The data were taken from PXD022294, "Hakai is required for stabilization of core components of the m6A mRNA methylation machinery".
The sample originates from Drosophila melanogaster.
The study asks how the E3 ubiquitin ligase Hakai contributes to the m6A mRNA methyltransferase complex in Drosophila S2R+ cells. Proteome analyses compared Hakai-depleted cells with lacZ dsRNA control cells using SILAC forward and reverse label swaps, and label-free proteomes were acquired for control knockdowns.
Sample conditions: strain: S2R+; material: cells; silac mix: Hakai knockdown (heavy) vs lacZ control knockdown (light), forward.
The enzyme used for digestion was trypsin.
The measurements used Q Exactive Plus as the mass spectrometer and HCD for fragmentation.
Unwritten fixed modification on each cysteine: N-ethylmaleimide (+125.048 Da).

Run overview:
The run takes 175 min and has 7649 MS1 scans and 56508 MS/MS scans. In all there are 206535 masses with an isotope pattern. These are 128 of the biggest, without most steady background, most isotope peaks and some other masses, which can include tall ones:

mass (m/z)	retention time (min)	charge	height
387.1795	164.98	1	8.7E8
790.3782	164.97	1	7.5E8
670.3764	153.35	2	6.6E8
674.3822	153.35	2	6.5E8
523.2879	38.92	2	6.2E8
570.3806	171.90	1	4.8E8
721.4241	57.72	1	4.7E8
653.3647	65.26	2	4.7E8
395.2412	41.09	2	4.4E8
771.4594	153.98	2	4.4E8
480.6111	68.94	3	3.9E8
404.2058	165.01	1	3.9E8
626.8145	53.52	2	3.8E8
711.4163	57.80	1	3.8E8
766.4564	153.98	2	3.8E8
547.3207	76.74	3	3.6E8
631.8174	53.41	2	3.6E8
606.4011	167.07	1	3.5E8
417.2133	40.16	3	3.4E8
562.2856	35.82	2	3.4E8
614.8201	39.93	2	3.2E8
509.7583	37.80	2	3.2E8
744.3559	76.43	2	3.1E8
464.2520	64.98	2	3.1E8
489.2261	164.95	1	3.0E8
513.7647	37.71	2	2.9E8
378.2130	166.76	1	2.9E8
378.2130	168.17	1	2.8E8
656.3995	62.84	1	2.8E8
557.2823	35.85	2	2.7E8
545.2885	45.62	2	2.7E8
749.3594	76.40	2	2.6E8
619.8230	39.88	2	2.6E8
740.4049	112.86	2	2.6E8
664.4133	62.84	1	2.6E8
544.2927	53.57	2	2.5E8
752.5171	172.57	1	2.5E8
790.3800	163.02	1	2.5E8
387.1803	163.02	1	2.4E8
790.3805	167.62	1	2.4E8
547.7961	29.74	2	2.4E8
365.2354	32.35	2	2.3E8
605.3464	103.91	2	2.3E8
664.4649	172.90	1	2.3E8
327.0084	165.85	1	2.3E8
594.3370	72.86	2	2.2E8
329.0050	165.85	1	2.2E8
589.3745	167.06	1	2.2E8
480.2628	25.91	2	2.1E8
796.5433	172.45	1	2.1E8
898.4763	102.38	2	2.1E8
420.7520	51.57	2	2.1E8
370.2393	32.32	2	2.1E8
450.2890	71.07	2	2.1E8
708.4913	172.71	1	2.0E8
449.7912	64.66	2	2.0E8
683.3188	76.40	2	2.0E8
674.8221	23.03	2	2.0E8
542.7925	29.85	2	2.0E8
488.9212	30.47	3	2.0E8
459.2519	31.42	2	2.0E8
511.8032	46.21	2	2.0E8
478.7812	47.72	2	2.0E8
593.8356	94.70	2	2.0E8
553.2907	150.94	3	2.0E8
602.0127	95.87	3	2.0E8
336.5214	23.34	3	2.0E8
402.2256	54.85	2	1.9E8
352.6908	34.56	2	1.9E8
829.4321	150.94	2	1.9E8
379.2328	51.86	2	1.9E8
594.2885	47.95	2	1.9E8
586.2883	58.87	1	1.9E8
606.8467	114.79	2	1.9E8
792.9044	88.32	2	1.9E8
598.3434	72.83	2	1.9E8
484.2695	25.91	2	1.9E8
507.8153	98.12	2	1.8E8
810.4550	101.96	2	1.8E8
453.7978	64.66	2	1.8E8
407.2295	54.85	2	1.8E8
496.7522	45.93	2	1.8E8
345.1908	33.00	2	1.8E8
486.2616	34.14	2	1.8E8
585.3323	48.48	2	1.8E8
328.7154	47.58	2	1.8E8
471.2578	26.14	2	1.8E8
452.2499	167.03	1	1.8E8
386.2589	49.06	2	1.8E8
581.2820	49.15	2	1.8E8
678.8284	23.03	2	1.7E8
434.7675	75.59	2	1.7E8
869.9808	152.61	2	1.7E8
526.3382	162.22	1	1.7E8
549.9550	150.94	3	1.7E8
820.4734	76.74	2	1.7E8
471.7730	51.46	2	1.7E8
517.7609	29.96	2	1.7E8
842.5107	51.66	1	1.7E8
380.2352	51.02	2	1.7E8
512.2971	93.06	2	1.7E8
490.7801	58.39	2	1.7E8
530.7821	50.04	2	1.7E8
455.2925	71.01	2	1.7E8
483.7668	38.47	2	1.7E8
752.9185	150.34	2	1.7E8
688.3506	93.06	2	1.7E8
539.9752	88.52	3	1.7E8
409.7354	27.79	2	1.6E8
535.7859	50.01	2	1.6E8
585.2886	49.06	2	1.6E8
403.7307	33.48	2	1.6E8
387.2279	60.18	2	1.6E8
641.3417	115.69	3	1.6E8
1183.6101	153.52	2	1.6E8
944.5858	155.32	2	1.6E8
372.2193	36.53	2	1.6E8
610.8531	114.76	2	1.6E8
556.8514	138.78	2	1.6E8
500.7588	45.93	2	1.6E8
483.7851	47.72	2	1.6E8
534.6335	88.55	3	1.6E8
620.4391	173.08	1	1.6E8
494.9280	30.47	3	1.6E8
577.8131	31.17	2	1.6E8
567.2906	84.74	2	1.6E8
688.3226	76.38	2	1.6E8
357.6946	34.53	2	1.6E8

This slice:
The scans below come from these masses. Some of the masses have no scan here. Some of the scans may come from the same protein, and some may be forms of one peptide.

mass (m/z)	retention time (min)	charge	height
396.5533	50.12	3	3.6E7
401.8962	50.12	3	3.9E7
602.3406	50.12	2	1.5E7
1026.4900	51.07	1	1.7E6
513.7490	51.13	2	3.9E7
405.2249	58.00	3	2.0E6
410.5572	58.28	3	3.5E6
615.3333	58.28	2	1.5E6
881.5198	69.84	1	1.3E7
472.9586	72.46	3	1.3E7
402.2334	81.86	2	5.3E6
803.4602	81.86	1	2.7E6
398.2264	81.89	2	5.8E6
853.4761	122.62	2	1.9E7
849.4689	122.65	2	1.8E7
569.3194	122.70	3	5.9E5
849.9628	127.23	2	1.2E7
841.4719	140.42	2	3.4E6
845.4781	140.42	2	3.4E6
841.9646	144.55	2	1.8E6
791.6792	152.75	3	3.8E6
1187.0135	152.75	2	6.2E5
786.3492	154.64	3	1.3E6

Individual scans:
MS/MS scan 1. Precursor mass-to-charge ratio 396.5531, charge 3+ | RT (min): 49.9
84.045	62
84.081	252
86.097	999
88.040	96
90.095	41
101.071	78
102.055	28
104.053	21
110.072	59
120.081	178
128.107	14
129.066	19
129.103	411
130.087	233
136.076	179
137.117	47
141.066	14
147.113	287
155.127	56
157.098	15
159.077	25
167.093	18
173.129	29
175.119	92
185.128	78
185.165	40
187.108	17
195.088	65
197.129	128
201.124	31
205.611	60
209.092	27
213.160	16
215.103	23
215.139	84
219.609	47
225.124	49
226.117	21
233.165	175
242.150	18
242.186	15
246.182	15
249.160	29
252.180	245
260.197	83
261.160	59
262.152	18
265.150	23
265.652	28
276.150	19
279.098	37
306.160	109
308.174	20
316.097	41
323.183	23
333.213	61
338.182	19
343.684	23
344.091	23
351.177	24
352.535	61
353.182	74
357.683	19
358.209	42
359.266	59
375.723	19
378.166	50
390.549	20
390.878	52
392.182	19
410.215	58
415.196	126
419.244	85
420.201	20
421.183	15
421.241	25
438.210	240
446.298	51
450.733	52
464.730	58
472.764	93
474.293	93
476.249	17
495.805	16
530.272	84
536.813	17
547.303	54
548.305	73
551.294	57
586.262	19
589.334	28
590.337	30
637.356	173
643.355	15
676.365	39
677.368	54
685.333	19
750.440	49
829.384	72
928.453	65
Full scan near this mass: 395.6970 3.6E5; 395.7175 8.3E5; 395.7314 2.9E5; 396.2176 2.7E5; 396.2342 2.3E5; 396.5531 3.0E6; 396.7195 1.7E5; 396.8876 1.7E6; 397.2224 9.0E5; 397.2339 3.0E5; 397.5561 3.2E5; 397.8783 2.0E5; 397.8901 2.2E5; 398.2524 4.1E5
Possible sequences:
  DKGHIYDVLK (confident, 99%)
Source protein: Malic enzyme (Men, Q9NIW2)
Peak labels:
m/z 84.081: imm. K-NH3
m/z 86.097: imm. L/I
m/z 88.040: a1
m/z 110.072: imm. H
m/z 129.103: y1-H2O
m/z 130.087: y1-NH3
m/z 136.076: imm. Y
m/z 147.113: y1
m/z 167.093: internal GH-CO
m/z 185.165: internal VL-CO
m/z 187.108: internal DV-CO
m/z 195.088: internal GH
m/z 213.160: internal VL
m/z 215.103: internal DV
m/z 219.609: b4²⁺
m/z 226.117: b2-H2O
m/z 242.186: y2-H2O
m/z 260.197: y2
m/z 276.150: b5²⁺
m/z 279.098: internal YD
m/z 308.174: internal GHI
m/z 323.183: internal KGH
m/z 357.683: b6²⁺
m/z 358.209: y9³⁺
m/z 359.266: y3
m/z 375.723: y6²⁺
m/z 378.166: internal YDV
m/z 390.549: precursor-H2O³⁺
m/z 390.878: precursor-NH3³⁺
m/z 392.182: internal IYD
m/z 410.215: a4
m/z 415.196: b7²⁺
m/z 420.201: b4-H2O
m/z 421.183: b4-NH3
m/z 438.210: b4
m/z 464.730: b8²⁺
m/z 472.764: y8²⁺
m/z 474.293: y4
m/z 536.813: y9²⁺
m/z 551.294: b5
m/z 637.356: y5
m/z 750.440: y6
m/z 829.384: b7
m/z 928.453: b8

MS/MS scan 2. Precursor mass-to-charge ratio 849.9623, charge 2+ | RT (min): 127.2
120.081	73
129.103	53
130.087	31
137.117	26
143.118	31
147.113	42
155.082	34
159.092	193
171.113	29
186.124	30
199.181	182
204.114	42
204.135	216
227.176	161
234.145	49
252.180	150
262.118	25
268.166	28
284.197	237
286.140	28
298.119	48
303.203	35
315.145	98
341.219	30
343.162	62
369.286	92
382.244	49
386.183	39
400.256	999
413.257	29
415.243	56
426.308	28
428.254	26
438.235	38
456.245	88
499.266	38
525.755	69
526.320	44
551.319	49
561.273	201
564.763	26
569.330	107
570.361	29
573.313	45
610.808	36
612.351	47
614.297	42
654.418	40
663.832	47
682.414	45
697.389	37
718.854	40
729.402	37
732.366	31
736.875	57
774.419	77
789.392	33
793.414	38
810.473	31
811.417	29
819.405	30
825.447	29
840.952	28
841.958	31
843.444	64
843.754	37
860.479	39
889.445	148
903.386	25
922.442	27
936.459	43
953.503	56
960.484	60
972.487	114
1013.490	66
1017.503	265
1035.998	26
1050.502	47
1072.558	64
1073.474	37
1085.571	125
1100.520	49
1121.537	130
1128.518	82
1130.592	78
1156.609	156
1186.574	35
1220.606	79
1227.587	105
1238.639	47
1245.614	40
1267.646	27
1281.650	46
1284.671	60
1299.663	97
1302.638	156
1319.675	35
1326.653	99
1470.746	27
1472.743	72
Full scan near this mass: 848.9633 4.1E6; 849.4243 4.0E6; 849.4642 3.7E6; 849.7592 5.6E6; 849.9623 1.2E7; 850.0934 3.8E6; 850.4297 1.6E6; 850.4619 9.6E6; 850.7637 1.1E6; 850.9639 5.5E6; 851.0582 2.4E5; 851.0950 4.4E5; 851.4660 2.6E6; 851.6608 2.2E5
Possible sequences:
  ILGLGDLGAN[+0.9840]GM[+15.9949]GIPVGK (confident, 99%)
Source protein: Malic enzyme (Men, Q9NIW2)
Peak labels:
m/z 129.103: y1-H2O
m/z 130.087: y1-NH3
m/z 143.118: internal LG-CO
m/z 147.113: y1
m/z 171.113: internal LG
m/z 186.124: y2-H2O
m/z 199.181: a2
m/z 204.135: y2
m/z 227.176: b2
m/z 268.166: internal GIP
m/z 284.197: b3
m/z 286.140: internal LGD
m/z 303.203: y3
m/z 341.219: internal LGLG
m/z 343.162: internal GLGD
m/z 382.244: y4-H2O
m/z 400.256: y4
m/z 551.319: b6-H2O
m/z 569.330: b6
m/z 570.361: y6
m/z 654.418: a7
m/z 682.414: b7
m/z 736.875: y16²⁺
m/z 774.419: y8
m/z 793.414: y17²⁺
m/z 810.473: b9
m/z 825.447: y9-CH4SO
m/z 840.952: precursor-H2O²⁺
m/z 889.445: y9
m/z 953.503: y11-CH4SO
m/z 960.484: y10
m/z 1017.503: y11
m/z 1130.592: y12
m/z 1186.574: b13
m/z 1238.639: y14-CH4SO
m/z 1245.614: y13
m/z 1281.650: b14-H2O
m/z 1299.663: b14
m/z 1302.638: y14
m/z 1472.743: y16

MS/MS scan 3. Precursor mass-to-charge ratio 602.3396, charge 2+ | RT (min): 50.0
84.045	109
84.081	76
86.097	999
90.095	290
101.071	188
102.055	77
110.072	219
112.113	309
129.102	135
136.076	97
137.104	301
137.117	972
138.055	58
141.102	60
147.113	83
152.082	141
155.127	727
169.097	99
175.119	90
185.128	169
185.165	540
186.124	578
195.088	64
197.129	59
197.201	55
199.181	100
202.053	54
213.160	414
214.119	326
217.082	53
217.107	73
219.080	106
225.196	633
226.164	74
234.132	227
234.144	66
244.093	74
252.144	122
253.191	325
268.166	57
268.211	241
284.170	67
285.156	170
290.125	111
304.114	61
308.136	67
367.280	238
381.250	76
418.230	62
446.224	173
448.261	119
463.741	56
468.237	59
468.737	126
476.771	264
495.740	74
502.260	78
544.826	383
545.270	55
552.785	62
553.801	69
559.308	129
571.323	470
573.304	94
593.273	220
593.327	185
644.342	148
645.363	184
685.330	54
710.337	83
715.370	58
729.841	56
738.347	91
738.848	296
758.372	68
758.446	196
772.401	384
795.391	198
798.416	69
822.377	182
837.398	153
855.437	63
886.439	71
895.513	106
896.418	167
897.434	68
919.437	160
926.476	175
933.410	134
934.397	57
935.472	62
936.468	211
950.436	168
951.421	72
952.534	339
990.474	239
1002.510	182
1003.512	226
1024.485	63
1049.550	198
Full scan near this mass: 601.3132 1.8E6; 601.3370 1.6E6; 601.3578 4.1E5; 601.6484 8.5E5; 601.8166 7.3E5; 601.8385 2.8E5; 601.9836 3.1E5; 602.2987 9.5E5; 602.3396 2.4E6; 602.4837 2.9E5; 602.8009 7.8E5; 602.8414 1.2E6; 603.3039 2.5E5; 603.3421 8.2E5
Possible sequences:
  DK[+8.0142]GHIYDVLK[+8.0142] (confident, 99%)
Source protein: Malic enzyme (Men, Q9NIW2)
Peak labels:
m/z 86.097: imm. L/I
m/z 110.072: imm. H
m/z 136.076: imm. Y
m/z 137.117: y1-H2O
m/z 155.127: y1
m/z 234.132: b2-H2O
m/z 252.144: b2
m/z 268.211: y2
m/z 367.280: y3
m/z 418.230: a4
m/z 446.224: b4
m/z 448.261: y7²⁺
m/z 468.737: b8²⁺
m/z 476.771: y8²⁺
m/z 544.826: y9²⁺
m/z 559.308: b5
m/z 837.398: b7
m/z 895.513: y7
m/z 919.437: b8-NH3
m/z 936.468: b8
m/z 952.534: y8
m/z 1049.550: b9

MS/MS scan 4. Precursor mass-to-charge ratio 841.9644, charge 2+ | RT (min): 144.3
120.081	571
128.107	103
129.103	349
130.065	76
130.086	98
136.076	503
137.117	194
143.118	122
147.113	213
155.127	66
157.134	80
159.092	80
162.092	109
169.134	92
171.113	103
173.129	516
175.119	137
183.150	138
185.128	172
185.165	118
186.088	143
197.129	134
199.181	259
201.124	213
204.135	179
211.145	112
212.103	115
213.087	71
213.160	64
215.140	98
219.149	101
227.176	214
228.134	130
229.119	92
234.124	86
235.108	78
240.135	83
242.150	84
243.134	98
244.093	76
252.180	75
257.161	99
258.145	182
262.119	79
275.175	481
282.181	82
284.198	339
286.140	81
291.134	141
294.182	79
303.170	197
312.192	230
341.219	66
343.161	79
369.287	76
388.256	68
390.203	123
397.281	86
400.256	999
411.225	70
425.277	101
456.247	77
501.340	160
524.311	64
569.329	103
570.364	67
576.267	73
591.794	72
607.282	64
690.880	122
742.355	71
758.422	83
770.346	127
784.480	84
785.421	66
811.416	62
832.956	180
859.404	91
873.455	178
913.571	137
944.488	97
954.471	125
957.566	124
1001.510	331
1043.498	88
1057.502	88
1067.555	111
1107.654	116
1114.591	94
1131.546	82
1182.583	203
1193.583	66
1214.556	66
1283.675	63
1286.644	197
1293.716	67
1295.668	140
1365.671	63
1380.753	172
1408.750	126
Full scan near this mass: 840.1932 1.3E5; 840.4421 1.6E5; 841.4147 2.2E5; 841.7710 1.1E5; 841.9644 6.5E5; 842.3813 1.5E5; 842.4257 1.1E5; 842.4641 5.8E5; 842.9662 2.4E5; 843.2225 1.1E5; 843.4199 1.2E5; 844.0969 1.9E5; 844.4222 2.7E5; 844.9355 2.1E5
Relative to scan 2, the neutral mass is about 16.00 Da lighter. Recurring here: scan 2's b2, b3, b6, y1, y2, y4 and y6. Shifted by that mass: scan 2's b14 to 1283.675, y8 to 758.422, y9 to 873.455, y10 to 944.488, y11 to 1001.510.
Possible sequences:
  ILGLGDLGAN[+0.9840]GMGIPVGK (confident, 99%)
Source protein: Malic enzyme (Men, Q9NIW2)
Peak labels:
m/z 129.103: y1-H2O
m/z 130.086: y1-NH3
m/z 147.113: y1
m/z 199.181: a2
m/z 204.135: y2
m/z 227.176: b2
m/z 228.134: internal GLG
m/z 242.150: internal LGA
m/z 244.093: internal GAN[+0.9840]
m/z 284.198: b3
m/z 286.140: internal LGD
m/z 341.219: internal LGLG
m/z 343.161: internal GLGD
m/z 369.287: a4
m/z 397.281: b4
m/z 400.256: y4
m/z 569.329: b6
m/z 570.364: y6
m/z 758.422: y8
m/z 785.421: y17²⁺
m/z 832.956: precursor-H2O²⁺
m/z 873.455: y9
m/z 944.488: y10
m/z 1001.510: y11
m/z 1114.591: y12
m/z 1283.675: b14
m/z 1286.644: y14

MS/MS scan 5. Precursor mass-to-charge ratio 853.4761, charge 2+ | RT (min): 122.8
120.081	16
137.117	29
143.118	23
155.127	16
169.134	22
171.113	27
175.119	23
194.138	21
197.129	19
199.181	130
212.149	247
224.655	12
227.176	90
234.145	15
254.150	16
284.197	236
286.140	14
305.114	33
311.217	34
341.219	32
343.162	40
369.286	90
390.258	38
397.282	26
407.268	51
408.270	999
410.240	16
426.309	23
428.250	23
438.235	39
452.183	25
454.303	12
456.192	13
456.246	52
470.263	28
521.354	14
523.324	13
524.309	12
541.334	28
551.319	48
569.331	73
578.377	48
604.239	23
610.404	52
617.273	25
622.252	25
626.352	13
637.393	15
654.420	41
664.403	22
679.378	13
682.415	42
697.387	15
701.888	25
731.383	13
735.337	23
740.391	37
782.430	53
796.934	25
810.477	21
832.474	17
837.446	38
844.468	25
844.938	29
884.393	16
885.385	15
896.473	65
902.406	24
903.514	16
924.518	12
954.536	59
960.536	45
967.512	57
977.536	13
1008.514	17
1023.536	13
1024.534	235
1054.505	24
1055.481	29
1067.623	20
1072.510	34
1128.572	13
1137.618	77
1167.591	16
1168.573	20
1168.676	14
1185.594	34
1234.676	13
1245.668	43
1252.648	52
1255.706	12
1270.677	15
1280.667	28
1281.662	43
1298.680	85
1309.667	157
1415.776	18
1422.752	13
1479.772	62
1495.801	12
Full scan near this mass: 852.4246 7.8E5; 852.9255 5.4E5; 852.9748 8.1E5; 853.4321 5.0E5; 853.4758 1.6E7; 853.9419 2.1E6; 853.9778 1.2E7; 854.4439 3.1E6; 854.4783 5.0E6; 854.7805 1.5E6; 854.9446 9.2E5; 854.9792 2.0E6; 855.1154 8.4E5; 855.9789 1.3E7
Against scan 2, the neutral mass is about 7.03 Da heavier. Recurring here: scan 2's b2, b3, b6, b7 and b9. Moved by the same mass: that scan's y9 to 896.473, y10 to 967.512, y11 to 1024.534, y12 to 1137.618, y13 to 1252.648.
Possible sequences:
  ILGLGDLGANGM[+15.9949]GIPVGK[+8.0142] (confident, 99%)
Source protein: Malic enzyme (Men, Q9NIW2)
Peak labels:
m/z 137.117: y1-H2O
m/z 143.118: internal LG-CO
m/z 155.127: y1
m/z 169.134: internal PV-CO
m/z 171.113: internal LG
m/z 194.138: y2-H2O
m/z 197.129: internal PV
m/z 199.181: a2
m/z 212.149: y2
m/z 227.176: b2
m/z 254.150: internal PVG
m/z 284.197: b3
m/z 286.140: internal LGD
m/z 311.217: y3
m/z 341.219: internal LGLG
m/z 343.162: internal GLGD
m/z 369.286: a4
m/z 390.258: y4-H2O
m/z 397.282: b4
m/z 408.270: y4
m/z 426.309: a5
m/z 454.303: b5
m/z 521.354: y5
m/z 541.334: a6
m/z 551.319: b6-H2O
m/z 569.331: b6
m/z 578.377: y6
m/z 654.420: a7
m/z 664.403: b7-H2O
m/z 682.415: b7
m/z 731.383: y16-H2O²⁺
m/z 740.391: y16²⁺
m/z 782.430: y8
m/z 796.934: y17²⁺
m/z 810.477: b9
m/z 832.474: y9-CH4SO
m/z 844.468: precursor-H2O²⁺
m/z 896.473: y9
m/z 903.514: y10-CH4SO
m/z 924.518: b10
m/z 960.536: y11-CH4SO
m/z 967.512: y10
m/z 1024.534: y11
m/z 1128.572: b12
m/z 1137.618: y12
m/z 1167.591: b13-H2O
m/z 1168.573: b13-NH3
m/z 1185.594: b13
m/z 1234.676: b14-CH4SO
m/z 1245.668: y14-CH4SO
m/z 1252.648: y13
m/z 1270.677: a14
m/z 1280.667: b14-H2O
m/z 1281.662: b14-NH3
m/z 1298.680: b14
m/z 1309.667: y14
m/z 1415.776: y16-CH4SO
m/z 1422.752: y15
m/z 1479.772: y16

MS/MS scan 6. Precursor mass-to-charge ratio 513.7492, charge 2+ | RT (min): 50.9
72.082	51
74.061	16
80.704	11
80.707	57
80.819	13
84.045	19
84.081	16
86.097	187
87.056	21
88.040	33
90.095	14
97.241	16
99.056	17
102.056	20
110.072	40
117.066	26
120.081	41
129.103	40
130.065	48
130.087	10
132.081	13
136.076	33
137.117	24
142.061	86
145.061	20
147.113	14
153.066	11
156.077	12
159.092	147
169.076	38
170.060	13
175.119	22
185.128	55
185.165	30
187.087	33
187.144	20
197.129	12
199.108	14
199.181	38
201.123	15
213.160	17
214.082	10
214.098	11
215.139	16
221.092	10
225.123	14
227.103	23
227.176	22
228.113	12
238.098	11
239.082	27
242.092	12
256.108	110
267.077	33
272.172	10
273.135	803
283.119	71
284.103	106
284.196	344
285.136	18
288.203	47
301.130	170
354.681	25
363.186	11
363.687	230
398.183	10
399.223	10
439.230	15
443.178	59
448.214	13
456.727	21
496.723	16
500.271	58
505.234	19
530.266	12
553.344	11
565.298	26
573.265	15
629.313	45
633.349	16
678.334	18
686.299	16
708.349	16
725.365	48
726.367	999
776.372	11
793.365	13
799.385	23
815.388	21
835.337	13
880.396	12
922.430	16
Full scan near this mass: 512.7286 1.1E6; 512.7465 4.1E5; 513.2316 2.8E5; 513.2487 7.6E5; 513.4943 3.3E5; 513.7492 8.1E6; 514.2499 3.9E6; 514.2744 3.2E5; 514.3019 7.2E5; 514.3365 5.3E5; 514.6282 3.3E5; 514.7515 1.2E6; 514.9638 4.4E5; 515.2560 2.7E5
Possible sequences:
  NWPETDVR[+10.0083] (confident, 99%)
Source protein: Malic enzyme (Men, Q9NIW2)
Peak labels:
m/z 72.082: imm. V
m/z 74.061: imm. T
m/z 84.045: imm. E-H2O
m/z 87.056: a1
m/z 88.040: imm. D
m/z 102.056: imm. E
m/z 159.092: imm. W
m/z 185.128: y1
m/z 199.108: internal PE-CO
m/z 227.103: internal PE
m/z 273.135: a2
m/z 283.119: b2-H2O
m/z 284.103: b2-NH3
m/z 284.196: y2
m/z 301.130: b2
m/z 354.681: y6-H2O²⁺
m/z 363.687: y6²⁺
m/z 398.183: b3
m/z 399.223: y3
m/z 443.178: internal PETD
m/z 448.214: y7-NH3²⁺
m/z 456.727: y7²⁺
m/z 500.271: y4
m/z 505.234: precursor-NH3²⁺
m/z 629.313: y5
m/z 708.349: y6-H2O
m/z 726.367: y6

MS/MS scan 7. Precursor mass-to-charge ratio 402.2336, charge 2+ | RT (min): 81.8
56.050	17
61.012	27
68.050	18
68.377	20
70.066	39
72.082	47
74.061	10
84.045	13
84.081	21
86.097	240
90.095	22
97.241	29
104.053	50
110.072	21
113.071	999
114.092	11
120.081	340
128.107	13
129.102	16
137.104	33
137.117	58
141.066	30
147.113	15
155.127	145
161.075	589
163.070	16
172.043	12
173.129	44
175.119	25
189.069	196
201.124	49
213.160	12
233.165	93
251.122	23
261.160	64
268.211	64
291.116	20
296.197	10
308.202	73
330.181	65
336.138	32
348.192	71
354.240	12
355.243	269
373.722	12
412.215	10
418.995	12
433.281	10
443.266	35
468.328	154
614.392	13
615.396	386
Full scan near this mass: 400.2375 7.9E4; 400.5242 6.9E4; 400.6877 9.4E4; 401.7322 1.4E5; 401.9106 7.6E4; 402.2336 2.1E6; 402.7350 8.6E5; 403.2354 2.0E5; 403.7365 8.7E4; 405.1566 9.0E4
Possible sequences:
  GMFISIK[+8.0142] (confident, 99%)
Source protein: Malic enzyme (Men, Q9NIW2)
Peak labels:
m/z 86.097: imm. L/I
m/z 104.053: imm. M
m/z 120.081: imm. F
m/z 137.117: y1-H2O
m/z 155.127: y1
m/z 161.075: a2
m/z 173.129: internal IS-CO
m/z 189.069: b2
m/z 201.124: internal IS
m/z 233.165: internal FI-CO
m/z 261.160: internal FI
m/z 268.211: y2
m/z 308.202: y5²⁺
m/z 330.181: internal FIS-H2O
m/z 336.138: b3
m/z 348.192: internal FIS
m/z 355.243: y3
m/z 373.722: y6²⁺
m/z 468.328: y4
m/z 615.396: y5

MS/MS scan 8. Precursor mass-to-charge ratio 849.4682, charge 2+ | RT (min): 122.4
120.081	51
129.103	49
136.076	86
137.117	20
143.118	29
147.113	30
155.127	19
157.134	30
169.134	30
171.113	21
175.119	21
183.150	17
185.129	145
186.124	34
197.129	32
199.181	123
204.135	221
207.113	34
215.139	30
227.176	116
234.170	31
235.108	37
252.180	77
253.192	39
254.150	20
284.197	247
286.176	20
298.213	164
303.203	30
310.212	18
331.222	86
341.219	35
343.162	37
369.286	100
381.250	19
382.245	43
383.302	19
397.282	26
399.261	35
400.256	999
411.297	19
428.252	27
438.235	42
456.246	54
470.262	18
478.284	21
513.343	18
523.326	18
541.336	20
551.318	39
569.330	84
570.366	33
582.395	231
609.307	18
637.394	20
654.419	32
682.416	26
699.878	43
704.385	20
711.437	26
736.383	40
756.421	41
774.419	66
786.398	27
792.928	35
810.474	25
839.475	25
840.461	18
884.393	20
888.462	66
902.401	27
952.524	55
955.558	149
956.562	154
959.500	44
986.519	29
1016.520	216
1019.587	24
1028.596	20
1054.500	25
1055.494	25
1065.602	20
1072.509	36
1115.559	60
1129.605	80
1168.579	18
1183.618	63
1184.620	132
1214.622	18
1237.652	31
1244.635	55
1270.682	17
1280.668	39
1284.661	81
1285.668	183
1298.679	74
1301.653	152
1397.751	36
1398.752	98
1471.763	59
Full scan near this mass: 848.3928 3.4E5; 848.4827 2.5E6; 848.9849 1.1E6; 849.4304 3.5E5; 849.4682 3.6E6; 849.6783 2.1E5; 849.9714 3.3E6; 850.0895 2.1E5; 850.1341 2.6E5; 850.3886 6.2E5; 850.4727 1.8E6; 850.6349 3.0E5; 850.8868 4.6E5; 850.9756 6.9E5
Relative to scan 2, the neutral mass is about 0.99 Da lighter. Shared peaks include scan 2's b7, b9, y1, y2, y3, y4, y6 and y8. Shifted by that mass: scan 2's b14 to 1298.679, y9 to 888.462, y10 to 959.500, y11 to 1016.520, y12 to 1129.605.
Possible sequences:
  ILGLGDLGANGM[+15.9949]GIPVGK (confident, 99%)
Source protein: Malic enzyme (Men, Q9NIW2)
Peak labels:
m/z 129.103: y1-H2O
m/z 143.118: internal LG-CO
m/z 147.113: y1
m/z 169.134: internal PV-CO
m/z 171.113: internal LG
m/z 186.124: y2-H2O
m/z 197.129: internal PV
m/z 199.181: a2
m/z 204.135: y2
m/z 227.176: b2
m/z 254.150: internal PVG
m/z 284.197: b3
m/z 286.176: y3-NH3
m/z 303.203: y3
m/z 310.212: internal IPV
m/z 341.219: internal LGLG
m/z 343.162: internal GLGD
m/z 369.286: a4
m/z 382.245: y4-H2O
m/z 397.282: b4
m/z 400.256: y4
m/z 513.343: y5
m/z 541.336: a6
m/z 551.318: b6-H2O
m/z 569.330: b6
m/z 570.366: y6
m/z 654.419: a7
m/z 682.416: b7
m/z 704.385: y16-CH4SO²⁺
m/z 736.383: y16²⁺
m/z 774.419: y8
m/z 792.928: y17²⁺
m/z 810.474: b9
m/z 840.461: precursor-H2O²⁺
m/z 888.462: y9
m/z 952.524: y11-CH4SO
m/z 959.500: y10
m/z 1016.520: y11
m/z 1065.602: y12-CH4SO
m/z 1129.605: y12
m/z 1168.579: b13-NH3
m/z 1237.652: y14-CH4SO
m/z 1244.635: y13
m/z 1270.682: a14
m/z 1280.668: b14-H2O
m/z 1298.679: b14
m/z 1301.653: y14
m/z 1471.763: y16

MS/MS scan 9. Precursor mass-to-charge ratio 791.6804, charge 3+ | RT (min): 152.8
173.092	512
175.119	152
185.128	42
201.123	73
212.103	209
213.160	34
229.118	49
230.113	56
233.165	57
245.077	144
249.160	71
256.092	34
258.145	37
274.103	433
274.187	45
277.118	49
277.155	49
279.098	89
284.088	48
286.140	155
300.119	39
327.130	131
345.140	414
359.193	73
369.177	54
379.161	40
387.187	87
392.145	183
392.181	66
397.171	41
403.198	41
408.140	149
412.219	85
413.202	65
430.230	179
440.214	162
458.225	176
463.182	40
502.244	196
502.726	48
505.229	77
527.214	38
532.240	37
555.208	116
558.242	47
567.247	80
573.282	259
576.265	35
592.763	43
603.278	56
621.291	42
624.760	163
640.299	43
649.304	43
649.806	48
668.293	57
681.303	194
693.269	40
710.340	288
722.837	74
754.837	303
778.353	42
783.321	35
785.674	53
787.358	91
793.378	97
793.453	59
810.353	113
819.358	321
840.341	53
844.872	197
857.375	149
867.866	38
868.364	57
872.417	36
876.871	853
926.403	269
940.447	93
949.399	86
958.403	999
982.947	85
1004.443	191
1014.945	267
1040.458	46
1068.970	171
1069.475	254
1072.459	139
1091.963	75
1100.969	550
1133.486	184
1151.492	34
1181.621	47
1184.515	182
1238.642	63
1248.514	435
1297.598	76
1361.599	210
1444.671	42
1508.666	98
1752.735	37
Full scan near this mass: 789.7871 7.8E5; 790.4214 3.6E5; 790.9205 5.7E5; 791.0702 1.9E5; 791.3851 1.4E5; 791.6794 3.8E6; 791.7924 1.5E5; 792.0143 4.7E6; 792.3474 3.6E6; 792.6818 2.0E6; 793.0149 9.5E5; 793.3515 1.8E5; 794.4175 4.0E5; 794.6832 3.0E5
Possible sequences:
  ATGDLYDEFIDEFM[+15.9949]HACVR (confident, 99%)
Source protein: Malic enzyme (Men, Q9NIW2)
Peak labels:
m/z 173.092: b2
m/z 175.119: y1
m/z 201.123: internal DL-CO
m/z 212.103: b3-H2O
m/z 229.118: internal DL
m/z 230.113: b3
m/z 245.077: internal DE
m/z 249.160: internal LY-CO
m/z 256.092: internal TGD-H2O
m/z 274.103: internal TGD
m/z 274.187: y2
m/z 277.118: internal EF
m/z 277.155: internal LY
m/z 279.098: internal YD
m/z 286.140: internal GDL
m/z 327.130: b4-H2O
m/z 345.140: b4
m/z 387.187: internal TGDL
m/z 392.145: internal DEF
m/z 392.181: internal DLY
m/z 408.140: internal YDE
m/z 430.230: a5
m/z 440.214: b5-H2O
m/z 458.225: b5
m/z 502.244: y3
m/z 502.726: y7²⁺
m/z 505.229: internal DEFI
m/z 555.208: internal YDEF
m/z 558.242: y8-H2O²⁺
m/z 567.247: y8²⁺
m/z 573.282: y4
m/z 592.763: y9-CH4SO²⁺
m/z 603.278: b6-H2O
m/z 621.291: b6
m/z 624.760: y9²⁺
m/z 649.304: y10-CH4SO²⁺
m/z 649.806: y10-CH4SO²⁺ M+1
m/z 681.303: y10²⁺
m/z 710.340: y5
m/z 722.837: y11-CH4SO²⁺
m/z 754.837: y11²⁺
m/z 785.674: precursor-H2O³⁺
m/z 787.358: y12-CH4SO²⁺
m/z 793.378: y6-CH4SO
m/z 810.353: y12-H2O²⁺
m/z 819.358: y12²⁺
m/z 844.872: y13-CH4SO²⁺
m/z 857.375: y6
m/z 867.866: y13-H2O²⁺
m/z 868.364: y13-NH3²⁺
m/z 876.871: y13²⁺
m/z 926.403: y14-CH4SO²⁺
m/z 940.447: y7-CH4SO
m/z 949.399: y14-H2O²⁺
m/z 958.403: y14²⁺
m/z 982.947: y15-CH4SO²⁺
m/z 1004.443: y7
m/z 1014.945: y15²⁺
m/z 1040.458: y16-CH4SO²⁺
m/z 1068.970: y17-CH4SO²⁺
m/z 1069.475: y17-CH4SO²⁺ M+1
m/z 1072.459: y16²⁺
m/z 1091.963: y17-H2O²⁺
m/z 1100.969: y17²⁺
m/z 1133.486: y8
m/z 1151.492: y18²⁺
m/z 1184.515: y9-CH4SO
m/z 1248.514: y9
m/z 1297.598: y10-CH4SO
m/z 1361.599: y10
m/z 1444.671: y11-CH4SO
m/z 1508.666: y11
m/z 1752.735: y13

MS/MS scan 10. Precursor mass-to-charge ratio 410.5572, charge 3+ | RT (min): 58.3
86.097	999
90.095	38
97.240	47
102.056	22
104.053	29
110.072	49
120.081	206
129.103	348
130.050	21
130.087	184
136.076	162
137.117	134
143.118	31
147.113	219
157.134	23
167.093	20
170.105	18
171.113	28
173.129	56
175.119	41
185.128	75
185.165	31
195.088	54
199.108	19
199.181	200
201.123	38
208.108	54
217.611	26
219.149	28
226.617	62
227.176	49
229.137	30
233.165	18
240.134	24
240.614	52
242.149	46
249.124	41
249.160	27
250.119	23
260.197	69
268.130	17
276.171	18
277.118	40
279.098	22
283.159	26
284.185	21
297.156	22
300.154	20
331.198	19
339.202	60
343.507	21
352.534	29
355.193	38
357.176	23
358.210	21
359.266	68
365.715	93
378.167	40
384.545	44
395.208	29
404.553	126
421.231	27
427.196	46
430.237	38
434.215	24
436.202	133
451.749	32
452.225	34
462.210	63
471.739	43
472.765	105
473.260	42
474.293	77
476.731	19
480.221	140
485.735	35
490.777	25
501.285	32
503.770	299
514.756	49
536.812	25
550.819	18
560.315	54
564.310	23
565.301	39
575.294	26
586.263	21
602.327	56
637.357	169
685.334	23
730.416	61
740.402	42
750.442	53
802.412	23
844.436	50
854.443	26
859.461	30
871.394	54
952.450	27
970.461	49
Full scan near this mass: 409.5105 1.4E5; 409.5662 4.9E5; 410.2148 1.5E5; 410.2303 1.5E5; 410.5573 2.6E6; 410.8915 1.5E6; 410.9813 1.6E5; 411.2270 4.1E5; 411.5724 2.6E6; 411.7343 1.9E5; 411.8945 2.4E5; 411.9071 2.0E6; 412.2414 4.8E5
Against scan 1, the neutral mass is about 42.01 Da heavier. Recurring here: that scan's y2, y3, y4, y5, y6, y8²⁺, y9²⁺ and y9³⁺. Moved by the same mass, divided by the ion's charge: scan 1's b4 to 480.221, b4²⁺ to 240.614, b5²⁺ to 297.156, b7 to 871.394, b7²⁺ to 436.202.
Possible sequences:
  [+42.0106]-DKGHIYDVLK (fairly confident, 90%)
Source protein: Malic enzyme (Men, Q9NIW2)
Peak labels:
m/z 86.097: imm. L/I
m/z 110.072: imm. H
m/z 129.103: y1-H2O
m/z 130.050: a1
m/z 130.087: y1-NH3
m/z 136.076: imm. Y
m/z 147.113: y1
m/z 167.093: internal GH-CO
m/z 195.088: internal GH
m/z 229.137: y4-NH3²⁺
m/z 240.614: b4²⁺
m/z 260.197: y2
m/z 268.130: b2-H2O
m/z 279.098: internal YD
m/z 297.156: b5²⁺
m/z 358.210: y9³⁺
m/z 359.266: y3
m/z 378.167: internal YDV
m/z 404.553: precursor-H2O³⁺
m/z 427.196: b7-H2O²⁺
m/z 436.202: b7²⁺
m/z 452.225: a4
m/z 462.210: b4-H2O
m/z 472.765: y8²⁺
m/z 474.293: y4
m/z 476.731: b8-H2O²⁺
m/z 480.221: b4
m/z 485.735: b8²⁺
m/z 536.812: y9²⁺
m/z 575.294: b5-H2O
m/z 637.357: y5
m/z 750.442: y6
m/z 871.394: b7
m/z 952.450: b8-H2O
m/z 970.461: b8

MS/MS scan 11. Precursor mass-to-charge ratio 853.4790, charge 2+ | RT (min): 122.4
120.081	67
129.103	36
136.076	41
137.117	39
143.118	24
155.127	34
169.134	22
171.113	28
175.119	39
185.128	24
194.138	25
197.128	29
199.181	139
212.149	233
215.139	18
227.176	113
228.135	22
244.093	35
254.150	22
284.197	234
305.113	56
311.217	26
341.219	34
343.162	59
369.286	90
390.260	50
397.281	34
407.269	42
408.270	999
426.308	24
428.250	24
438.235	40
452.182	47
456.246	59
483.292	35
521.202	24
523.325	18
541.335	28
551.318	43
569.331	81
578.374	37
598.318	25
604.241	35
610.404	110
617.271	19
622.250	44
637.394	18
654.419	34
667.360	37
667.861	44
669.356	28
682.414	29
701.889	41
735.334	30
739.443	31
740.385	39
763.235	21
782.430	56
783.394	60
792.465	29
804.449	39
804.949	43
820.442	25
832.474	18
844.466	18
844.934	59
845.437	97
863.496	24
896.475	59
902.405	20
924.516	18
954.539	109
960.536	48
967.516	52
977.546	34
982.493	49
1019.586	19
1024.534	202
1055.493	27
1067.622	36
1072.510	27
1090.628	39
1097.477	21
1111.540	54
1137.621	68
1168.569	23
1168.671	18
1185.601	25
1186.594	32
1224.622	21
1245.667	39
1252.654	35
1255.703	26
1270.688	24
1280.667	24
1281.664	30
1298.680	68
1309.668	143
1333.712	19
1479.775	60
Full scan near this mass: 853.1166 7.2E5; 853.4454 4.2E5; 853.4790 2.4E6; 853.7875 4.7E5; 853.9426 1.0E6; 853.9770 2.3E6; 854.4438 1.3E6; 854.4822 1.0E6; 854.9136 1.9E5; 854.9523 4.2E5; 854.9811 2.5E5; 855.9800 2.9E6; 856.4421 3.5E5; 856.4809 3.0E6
The same precursor as scan 5 and at about the same time. The peaks in common include that scan's y9, y10, y11, y12, y13, y14, y16 and y16²⁺.
Possible sequences:
  ILGLGDLGANGM[+15.9949]GIPVGK[+8.0142] (confident, 99%)
Source protein: Malic enzyme (Men, Q9NIW2)
Peak labels:
m/z 137.117: y1-H2O
m/z 143.118: internal LG-CO
m/z 155.127: y1
m/z 169.134: internal PV-CO
m/z 171.113: internal LG
m/z 194.138: y2-H2O
m/z 197.128: internal PV
m/z 199.181: a2
m/z 212.149: y2
m/z 227.176: b2
m/z 228.135: internal GLG
m/z 254.150: internal PVG
m/z 284.197: b3
m/z 311.217: y3
m/z 341.219: internal LGLG
m/z 343.162: internal GLGD
m/z 369.286: a4
m/z 390.260: y4-H2O
m/z 397.281: b4
m/z 408.270: y4
m/z 541.335: a6
m/z 551.318: b6-H2O
m/z 569.331: b6
m/z 578.374: y6
m/z 654.419: a7
m/z 682.414: b7
m/z 740.385: y16²⁺
m/z 782.430: y8
m/z 792.465: b9-H2O
m/z 832.474: y9-CH4SO
m/z 844.466: precursor-H2O²⁺
m/z 896.475: y9
m/z 924.516: b10
m/z 960.536: y11-CH4SO
m/z 967.516: y10
m/z 1024.534: y11
m/z 1111.540: b12-NH3
m/z 1137.621: y12
m/z 1168.569: b13-NH3
m/z 1185.601: b13
m/z 1245.667: y14-CH4SO
m/z 1252.654: y13
m/z 1270.688: a14
m/z 1280.667: b14-H2O
m/z 1281.664: b14-H2O M+1
m/z 1298.680: b14
m/z 1309.668: y14
m/z 1479.775: y16

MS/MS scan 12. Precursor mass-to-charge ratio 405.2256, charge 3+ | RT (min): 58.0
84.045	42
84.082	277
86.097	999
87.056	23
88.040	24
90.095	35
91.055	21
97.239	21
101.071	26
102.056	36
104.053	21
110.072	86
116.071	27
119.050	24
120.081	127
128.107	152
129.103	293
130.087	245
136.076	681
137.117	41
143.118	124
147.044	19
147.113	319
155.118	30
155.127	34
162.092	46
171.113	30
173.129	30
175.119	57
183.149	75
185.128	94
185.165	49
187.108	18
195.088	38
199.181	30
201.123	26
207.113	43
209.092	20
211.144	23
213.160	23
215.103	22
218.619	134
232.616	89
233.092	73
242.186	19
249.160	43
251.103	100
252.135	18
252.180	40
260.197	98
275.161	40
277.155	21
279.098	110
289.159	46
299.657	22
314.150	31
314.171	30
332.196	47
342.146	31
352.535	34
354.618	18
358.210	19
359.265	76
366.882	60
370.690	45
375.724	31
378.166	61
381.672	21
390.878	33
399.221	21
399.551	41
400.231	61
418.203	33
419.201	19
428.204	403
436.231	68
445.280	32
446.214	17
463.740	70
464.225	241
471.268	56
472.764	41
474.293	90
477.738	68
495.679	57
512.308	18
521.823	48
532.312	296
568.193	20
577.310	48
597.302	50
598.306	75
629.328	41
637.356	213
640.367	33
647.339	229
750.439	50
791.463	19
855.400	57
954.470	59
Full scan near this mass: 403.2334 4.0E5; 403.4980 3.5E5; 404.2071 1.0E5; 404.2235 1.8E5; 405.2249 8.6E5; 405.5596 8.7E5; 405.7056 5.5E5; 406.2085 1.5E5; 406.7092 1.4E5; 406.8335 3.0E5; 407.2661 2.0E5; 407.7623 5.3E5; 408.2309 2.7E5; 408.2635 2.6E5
Against scan 1, the neutral mass is about 26.02 Da heavier. Recurring here: that scan's y2, y3, y4, y5, y6, y6²⁺, y8²⁺ and y9³⁺. Shifted by that mass, divided by the ion's charge: that scan's b4 to 464.225, b4²⁺ to 232.616, b5 to 577.310, b5²⁺ to 289.159, b6²⁺ to 370.690.
Possible sequences:
  [+26.0157]-DKGHIYDVLK (fairly confident, 85%)
Source protein: Malic enzyme (Men, Q9NIW2)
Peak labels:
m/z 84.082: imm. K-NH3
m/z 86.097: imm. L/I
m/z 88.040: imm. D
m/z 110.072: imm. H
m/z 129.103: y1-H2O
m/z 130.087: y1-NH3
m/z 136.076: imm. Y
m/z 147.113: y1
m/z 185.165: internal VL-CO
m/z 187.108: internal DV-CO
m/z 195.088: internal GH
m/z 213.160: internal VL
m/z 215.103: internal DV
m/z 232.616: b4²⁺
m/z 242.186: y2-H2O
m/z 249.160: internal IY-CO
m/z 251.103: internal YD-CO
m/z 252.135: b2-H2O
m/z 260.197: y2
m/z 277.155: internal IY
m/z 279.098: internal YD
m/z 289.159: b5²⁺
m/z 358.210: y9³⁺
m/z 359.265: y3
m/z 370.690: b6²⁺
m/z 375.724: y6²⁺
m/z 378.166: internal YDV
m/z 399.221: precursor-H2O³⁺
m/z 399.551: precursor-NH3³⁺
m/z 419.201: b7-H2O²⁺
m/z 428.204: b7²⁺
m/z 436.231: a4
m/z 446.214: b4-H2O
m/z 464.225: b4
m/z 472.764: y8²⁺
m/z 474.293: y4
m/z 477.738: b8²⁺
m/z 577.310: b5
m/z 637.356: y5
m/z 750.439: y6
m/z 855.400: b7
m/z 954.470: b8

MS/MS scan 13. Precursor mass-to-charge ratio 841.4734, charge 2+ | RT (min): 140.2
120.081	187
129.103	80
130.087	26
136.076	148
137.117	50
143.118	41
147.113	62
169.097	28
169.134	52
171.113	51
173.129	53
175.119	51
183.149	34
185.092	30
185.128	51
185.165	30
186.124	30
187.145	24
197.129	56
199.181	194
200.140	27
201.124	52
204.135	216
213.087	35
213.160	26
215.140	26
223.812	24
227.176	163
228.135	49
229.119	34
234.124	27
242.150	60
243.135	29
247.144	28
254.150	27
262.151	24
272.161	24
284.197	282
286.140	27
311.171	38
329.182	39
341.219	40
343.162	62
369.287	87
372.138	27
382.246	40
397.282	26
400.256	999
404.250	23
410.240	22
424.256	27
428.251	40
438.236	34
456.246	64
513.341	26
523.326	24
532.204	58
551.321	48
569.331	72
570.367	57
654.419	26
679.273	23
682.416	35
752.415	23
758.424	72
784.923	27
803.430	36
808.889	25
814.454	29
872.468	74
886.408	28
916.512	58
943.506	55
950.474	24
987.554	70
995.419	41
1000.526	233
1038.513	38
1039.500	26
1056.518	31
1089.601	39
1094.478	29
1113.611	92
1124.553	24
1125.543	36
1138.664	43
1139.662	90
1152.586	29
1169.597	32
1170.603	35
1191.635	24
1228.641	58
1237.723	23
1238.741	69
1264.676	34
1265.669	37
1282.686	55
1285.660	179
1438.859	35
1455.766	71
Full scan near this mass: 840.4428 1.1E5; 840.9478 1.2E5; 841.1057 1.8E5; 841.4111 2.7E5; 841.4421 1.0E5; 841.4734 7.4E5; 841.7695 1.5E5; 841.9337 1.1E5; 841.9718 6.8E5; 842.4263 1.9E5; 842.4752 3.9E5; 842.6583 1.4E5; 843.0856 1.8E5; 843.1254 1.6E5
Relative to scan 4, the neutral mass is about 0.98 Da lighter. The peaks in common include scan 4's b3, b4, b6, y1, y2, y4, y6 and y8. Shifted by that mass: that scan's b14 to 1282.686, y9 to 872.468, y10 to 943.506, y11 to 1000.526, y12 to 1113.611.
Possible sequences:
  ILGLGDLGANGMGIPVGK (confident, 99%)
Source protein: Malic enzyme (Men, Q9NIW2)
Peak labels:
m/z 129.103: y1-H2O
m/z 130.087: y1-NH3
m/z 143.118: internal LG-CO
m/z 147.113: y1
m/z 169.134: internal PV-CO
m/z 171.113: internal LG
m/z 186.124: y2-H2O
m/z 197.129: internal PV
m/z 199.181: a2
m/z 201.124: internal DL-CO
m/z 204.135: y2
m/z 227.176: b2
m/z 228.135: internal GLG
m/z 229.119: internal DL
m/z 242.150: internal LGA
m/z 254.150: internal PVG
m/z 284.197: b3
m/z 286.140: internal LGD
m/z 341.219: internal LGLG
m/z 343.162: internal GLGD
m/z 369.287: a4
m/z 382.246: y4-H2O
m/z 397.282: b4
m/z 400.256: y4
m/z 513.341: y5
m/z 551.321: b6-H2O
m/z 569.331: b6
m/z 570.367: y6
m/z 654.419: a7
m/z 682.416: b7
m/z 758.424: y8
m/z 784.923: y17²⁺
m/z 872.468: y9
m/z 943.506: y10
m/z 1000.526: y11
m/z 1113.611: y12
m/z 1169.597: b13
m/z 1170.603: b13 M+1
m/z 1228.641: y13
m/z 1264.676: b14-H2O
m/z 1265.669: b14-NH3
m/z 1282.686: b14
m/z 1285.660: y14
m/z 1455.766: y16

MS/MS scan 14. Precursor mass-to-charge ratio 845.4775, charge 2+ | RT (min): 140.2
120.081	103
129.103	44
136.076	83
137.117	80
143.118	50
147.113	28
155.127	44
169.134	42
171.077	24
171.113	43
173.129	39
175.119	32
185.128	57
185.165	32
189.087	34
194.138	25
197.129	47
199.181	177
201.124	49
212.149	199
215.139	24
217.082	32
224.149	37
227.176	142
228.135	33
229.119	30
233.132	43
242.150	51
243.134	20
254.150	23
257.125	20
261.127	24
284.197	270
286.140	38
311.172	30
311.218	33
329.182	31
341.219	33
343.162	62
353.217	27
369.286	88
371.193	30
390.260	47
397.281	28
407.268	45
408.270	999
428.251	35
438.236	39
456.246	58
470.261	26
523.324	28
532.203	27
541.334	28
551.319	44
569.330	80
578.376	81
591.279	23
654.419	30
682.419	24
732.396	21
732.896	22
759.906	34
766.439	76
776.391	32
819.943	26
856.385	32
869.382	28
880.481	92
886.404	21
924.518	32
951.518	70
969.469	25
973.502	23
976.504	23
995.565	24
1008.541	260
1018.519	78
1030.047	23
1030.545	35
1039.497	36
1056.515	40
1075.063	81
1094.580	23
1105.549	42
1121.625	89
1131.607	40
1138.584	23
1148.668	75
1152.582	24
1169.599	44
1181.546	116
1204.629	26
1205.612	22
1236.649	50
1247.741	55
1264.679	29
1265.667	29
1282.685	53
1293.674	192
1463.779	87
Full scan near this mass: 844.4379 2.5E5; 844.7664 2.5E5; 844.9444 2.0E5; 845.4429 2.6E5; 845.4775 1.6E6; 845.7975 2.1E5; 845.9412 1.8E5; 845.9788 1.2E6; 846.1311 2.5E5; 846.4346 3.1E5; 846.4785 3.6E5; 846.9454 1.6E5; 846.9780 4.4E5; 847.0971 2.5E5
Relative to scan 13, this peptide measures about 8.01 Da heavier. Recurring here: that scan's b2, b3, b4, b6, b7, b13 and b14. Moved by the same mass: scan 13's y1 to 155.127, y2 to 212.149, y4 to 408.270, y6 to 578.376, y8 to 766.439.
Possible sequences:
  ILGLGDLGANGMGIPVGK[+8.0142] (confident, 99%)
Source protein: Malic enzyme (Men, Q9NIW2)
Peak labels:
m/z 137.117: y1-H2O
m/z 143.118: internal LG-CO
m/z 155.127: y1
m/z 169.134: internal PV-CO
m/z 171.113: internal LG
m/z 194.138: y2-H2O
m/z 197.129: internal PV
m/z 199.181: a2
m/z 201.124: internal DL-CO
m/z 212.149: y2
m/z 227.176: b2
m/z 228.135: internal GLG
m/z 229.119: internal DL
m/z 242.150: internal LGA
m/z 254.150: internal PVG
m/z 284.197: b3
m/z 286.140: internal LGD
m/z 311.218: y3
m/z 341.219: internal LGLG
m/z 343.162: internal GLGD
m/z 369.286: a4
m/z 390.260: y4-H2O
m/z 397.281: b4
m/z 408.270: y4
m/z 541.334: a6
m/z 551.319: b6-H2O
m/z 569.330: b6
m/z 578.376: y6
m/z 654.419: a7
m/z 682.419: b7
m/z 732.396: y16²⁺
m/z 732.896: y16²⁺ M+1
m/z 766.439: y8
m/z 880.481: y9
m/z 924.518: b10
m/z 951.518: y10
m/z 1008.541: y11
m/z 1121.625: y12
m/z 1152.582: b13-NH3
m/z 1169.599: b13
m/z 1236.649: y13
m/z 1264.679: b14-H2O
m/z 1265.667: b14-NH3
m/z 1282.685: b14
m/z 1293.674: y14
m/z 1463.779: y16

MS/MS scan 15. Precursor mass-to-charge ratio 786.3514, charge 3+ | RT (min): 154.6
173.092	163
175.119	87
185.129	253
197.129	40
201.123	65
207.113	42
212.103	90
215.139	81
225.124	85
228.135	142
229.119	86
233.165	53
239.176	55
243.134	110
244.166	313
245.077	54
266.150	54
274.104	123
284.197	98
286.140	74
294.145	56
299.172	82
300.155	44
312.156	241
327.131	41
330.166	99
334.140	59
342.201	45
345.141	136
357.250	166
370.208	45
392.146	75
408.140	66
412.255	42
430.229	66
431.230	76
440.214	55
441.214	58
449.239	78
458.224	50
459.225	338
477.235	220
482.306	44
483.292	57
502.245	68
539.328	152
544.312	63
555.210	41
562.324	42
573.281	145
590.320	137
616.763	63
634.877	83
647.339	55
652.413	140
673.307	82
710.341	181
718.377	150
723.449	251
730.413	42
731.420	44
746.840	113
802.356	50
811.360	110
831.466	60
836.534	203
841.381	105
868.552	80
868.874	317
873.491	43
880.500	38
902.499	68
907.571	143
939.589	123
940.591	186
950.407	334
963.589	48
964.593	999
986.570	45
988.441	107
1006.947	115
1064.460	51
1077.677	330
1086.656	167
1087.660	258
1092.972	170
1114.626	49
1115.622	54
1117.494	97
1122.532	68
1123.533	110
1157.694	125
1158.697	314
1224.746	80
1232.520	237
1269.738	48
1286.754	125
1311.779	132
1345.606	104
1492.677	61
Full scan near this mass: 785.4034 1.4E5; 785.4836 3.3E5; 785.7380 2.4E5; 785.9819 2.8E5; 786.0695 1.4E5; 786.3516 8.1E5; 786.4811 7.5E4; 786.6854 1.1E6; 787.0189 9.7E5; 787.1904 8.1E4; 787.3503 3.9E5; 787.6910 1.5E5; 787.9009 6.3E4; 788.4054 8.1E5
Relative to scan 9, the neutral mass is about 15.99 Da lighter. Recurring here: that scan's b2, b4, b5, y1, y3, y4 and y5. Moved by the same mass, divided by the ion's charge: that scan's y6 to 841.381, y7 to 988.441, y8 to 1117.494, y9 to 1232.520, y9²⁺ to 616.763.
Possible sequences:
  ATGDLYDEFIDEFMHACVR (confident, 99%)
Source protein: Malic enzyme (Men, Q9NIW2)
Peak labels:
m/z 173.092: b2
m/z 175.119: y1
m/z 212.103: b3-H2O
m/z 274.104: internal TGD
m/z 286.140: internal GDL
m/z 327.131: b4-H2O
m/z 345.141: b4
m/z 392.146: internal DEF
m/z 408.140: internal YDE
m/z 430.229: a5
m/z 440.214: b5-H2O
m/z 458.224: b5
m/z 502.245: y3
m/z 555.210: internal YDEF
m/z 573.281: y4
m/z 616.763: y9²⁺
m/z 673.307: y10²⁺
m/z 710.341: y5
m/z 746.840: y11²⁺
m/z 802.356: y12-H2O²⁺
m/z 811.360: y12²⁺
m/z 841.381: y6
m/z 868.874: y13²⁺
m/z 950.407: y14²⁺
m/z 988.441: y7
m/z 1006.947: y15²⁺
m/z 1064.460: y16²⁺
m/z 1092.972: y17²⁺
m/z 1117.494: y8
m/z 1232.520: y9
m/z 1345.606: y10
m/z 1492.677: y11
Probable second peptide in the scan: LAVQAFADALLVIPK, 2+, precursor 784.98. Ions: b2 185.129, y2 244.166, b3 284.197, y3 357.250, b4 412.255, b5 483.292, y8 868.552, y9 939.589, y10 1086.656, y11 1157.694

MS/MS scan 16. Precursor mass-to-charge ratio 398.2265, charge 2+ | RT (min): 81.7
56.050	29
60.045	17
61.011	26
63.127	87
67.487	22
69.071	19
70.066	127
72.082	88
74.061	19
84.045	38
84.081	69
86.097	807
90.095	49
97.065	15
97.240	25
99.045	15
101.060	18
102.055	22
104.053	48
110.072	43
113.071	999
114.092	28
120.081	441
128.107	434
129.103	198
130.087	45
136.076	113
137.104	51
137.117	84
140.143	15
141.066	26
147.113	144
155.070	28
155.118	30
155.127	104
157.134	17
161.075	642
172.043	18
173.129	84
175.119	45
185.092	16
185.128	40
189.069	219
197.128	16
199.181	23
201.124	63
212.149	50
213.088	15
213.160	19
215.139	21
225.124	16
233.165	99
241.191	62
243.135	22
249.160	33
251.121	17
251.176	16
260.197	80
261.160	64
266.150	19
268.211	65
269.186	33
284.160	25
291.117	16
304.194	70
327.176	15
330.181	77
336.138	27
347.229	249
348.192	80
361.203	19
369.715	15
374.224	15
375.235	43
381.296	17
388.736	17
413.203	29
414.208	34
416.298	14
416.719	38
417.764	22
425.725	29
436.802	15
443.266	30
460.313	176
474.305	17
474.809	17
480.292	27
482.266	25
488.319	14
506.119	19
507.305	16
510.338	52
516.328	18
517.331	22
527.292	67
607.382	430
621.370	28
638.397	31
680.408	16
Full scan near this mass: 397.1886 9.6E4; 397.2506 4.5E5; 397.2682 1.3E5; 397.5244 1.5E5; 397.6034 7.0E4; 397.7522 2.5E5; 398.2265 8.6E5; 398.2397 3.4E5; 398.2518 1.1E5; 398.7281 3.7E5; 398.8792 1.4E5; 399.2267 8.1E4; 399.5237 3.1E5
Compared with scan 7, this peptide measures about 8.01 Da lighter. Shared peaks include that scan's b2 and b3. Moved by the same mass: that scan's y1 to 147.113, y2 to 260.197, y3 to 347.229, y4 to 460.313, y5 to 607.382.
Possible sequences:
  GMFISIK (confident, 98%)
Source protein: Malic enzyme (Men, Q9NIW2)
Peak labels:
m/z 60.045: imm. S
m/z 84.081: imm. K-NH3
m/z 86.097: imm. L/I
m/z 104.053: imm. M
m/z 120.081: imm. F
m/z 129.103: y1-H2O
m/z 130.087: y1-NH3
m/z 147.113: y1
m/z 161.075: a2
m/z 173.129: internal IS-CO
m/z 189.069: b2
m/z 201.124: internal IS
m/z 233.165: internal FI-CO
m/z 260.197: y2
m/z 261.160: internal FI
m/z 304.194: y5²⁺
m/z 330.181: internal FIS-H2O
m/z 336.138: b3
m/z 347.229: y3
m/z 348.192: internal FIS
m/z 361.203: y6-NH3²⁺
m/z 369.715: y6²⁺
m/z 460.313: y4
m/z 607.382: y5

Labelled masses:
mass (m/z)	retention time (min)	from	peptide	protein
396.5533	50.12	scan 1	DKGHIYDVLK	Men
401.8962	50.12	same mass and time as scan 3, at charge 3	DK[+8.0142]GHIYDVLK[+8.0142]	Men
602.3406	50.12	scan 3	DK[+8.0142]GHIYDVLK[+8.0142]	Men
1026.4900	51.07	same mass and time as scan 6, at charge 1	NWPETDVR[+10.0083]	Men
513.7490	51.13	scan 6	NWPETDVR[+10.0083]	Men
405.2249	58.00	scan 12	[+26.0157]-DKGHIYDVLK	Men
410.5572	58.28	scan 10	[+42.0106]-DKGHIYDVLK	Men
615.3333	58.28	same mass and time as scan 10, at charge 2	[+42.0106]-DKGHIYDVLK	Men
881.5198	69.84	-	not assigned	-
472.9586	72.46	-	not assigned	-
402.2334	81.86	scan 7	GMFISIK[+8.0142]	Men
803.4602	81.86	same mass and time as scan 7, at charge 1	GMFISIK[+8.0142]	Men
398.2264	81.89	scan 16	GMFISIK	Men
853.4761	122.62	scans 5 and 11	ILGLGDLGANGM[+15.9949]GIPVGK[+8.0142]	Men
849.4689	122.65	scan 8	ILGLGDLGANGM[+15.9949]GIPVGK	Men
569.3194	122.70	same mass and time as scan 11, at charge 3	ILGLGDLGANGM[+15.9949]GIPVGK[+8.0142]	Men
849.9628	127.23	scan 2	ILGLGDLGAN[+0.9840]GM[+15.9949]GIPVGK	Men
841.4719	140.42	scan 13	ILGLGDLGANGMGIPVGK	Men
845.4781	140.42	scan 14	ILGLGDLGANGMGIPVGK[+8.0142]	Men
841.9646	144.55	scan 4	ILGLGDLGAN[+0.9840]GMGIPVGK	Men
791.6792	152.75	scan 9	ATGDLYDEFIDEFM[+15.9949]HACVR	Men
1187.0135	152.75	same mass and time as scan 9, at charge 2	ATGDLYDEFIDEFM[+15.9949]HACVR	Men
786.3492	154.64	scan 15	ATGDLYDEFIDEFMHACVR	Men

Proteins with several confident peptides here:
- Scans 1, 2, 3, 4, 5, 6, 7, 8, 9, 10, 11, 12, 13, 14, 15 and 16: 5 peptides of Malic enzyme (Men, Q9NIW2). These scans cover residues 325-349, 359-376 and 419-437 of its 763 residues.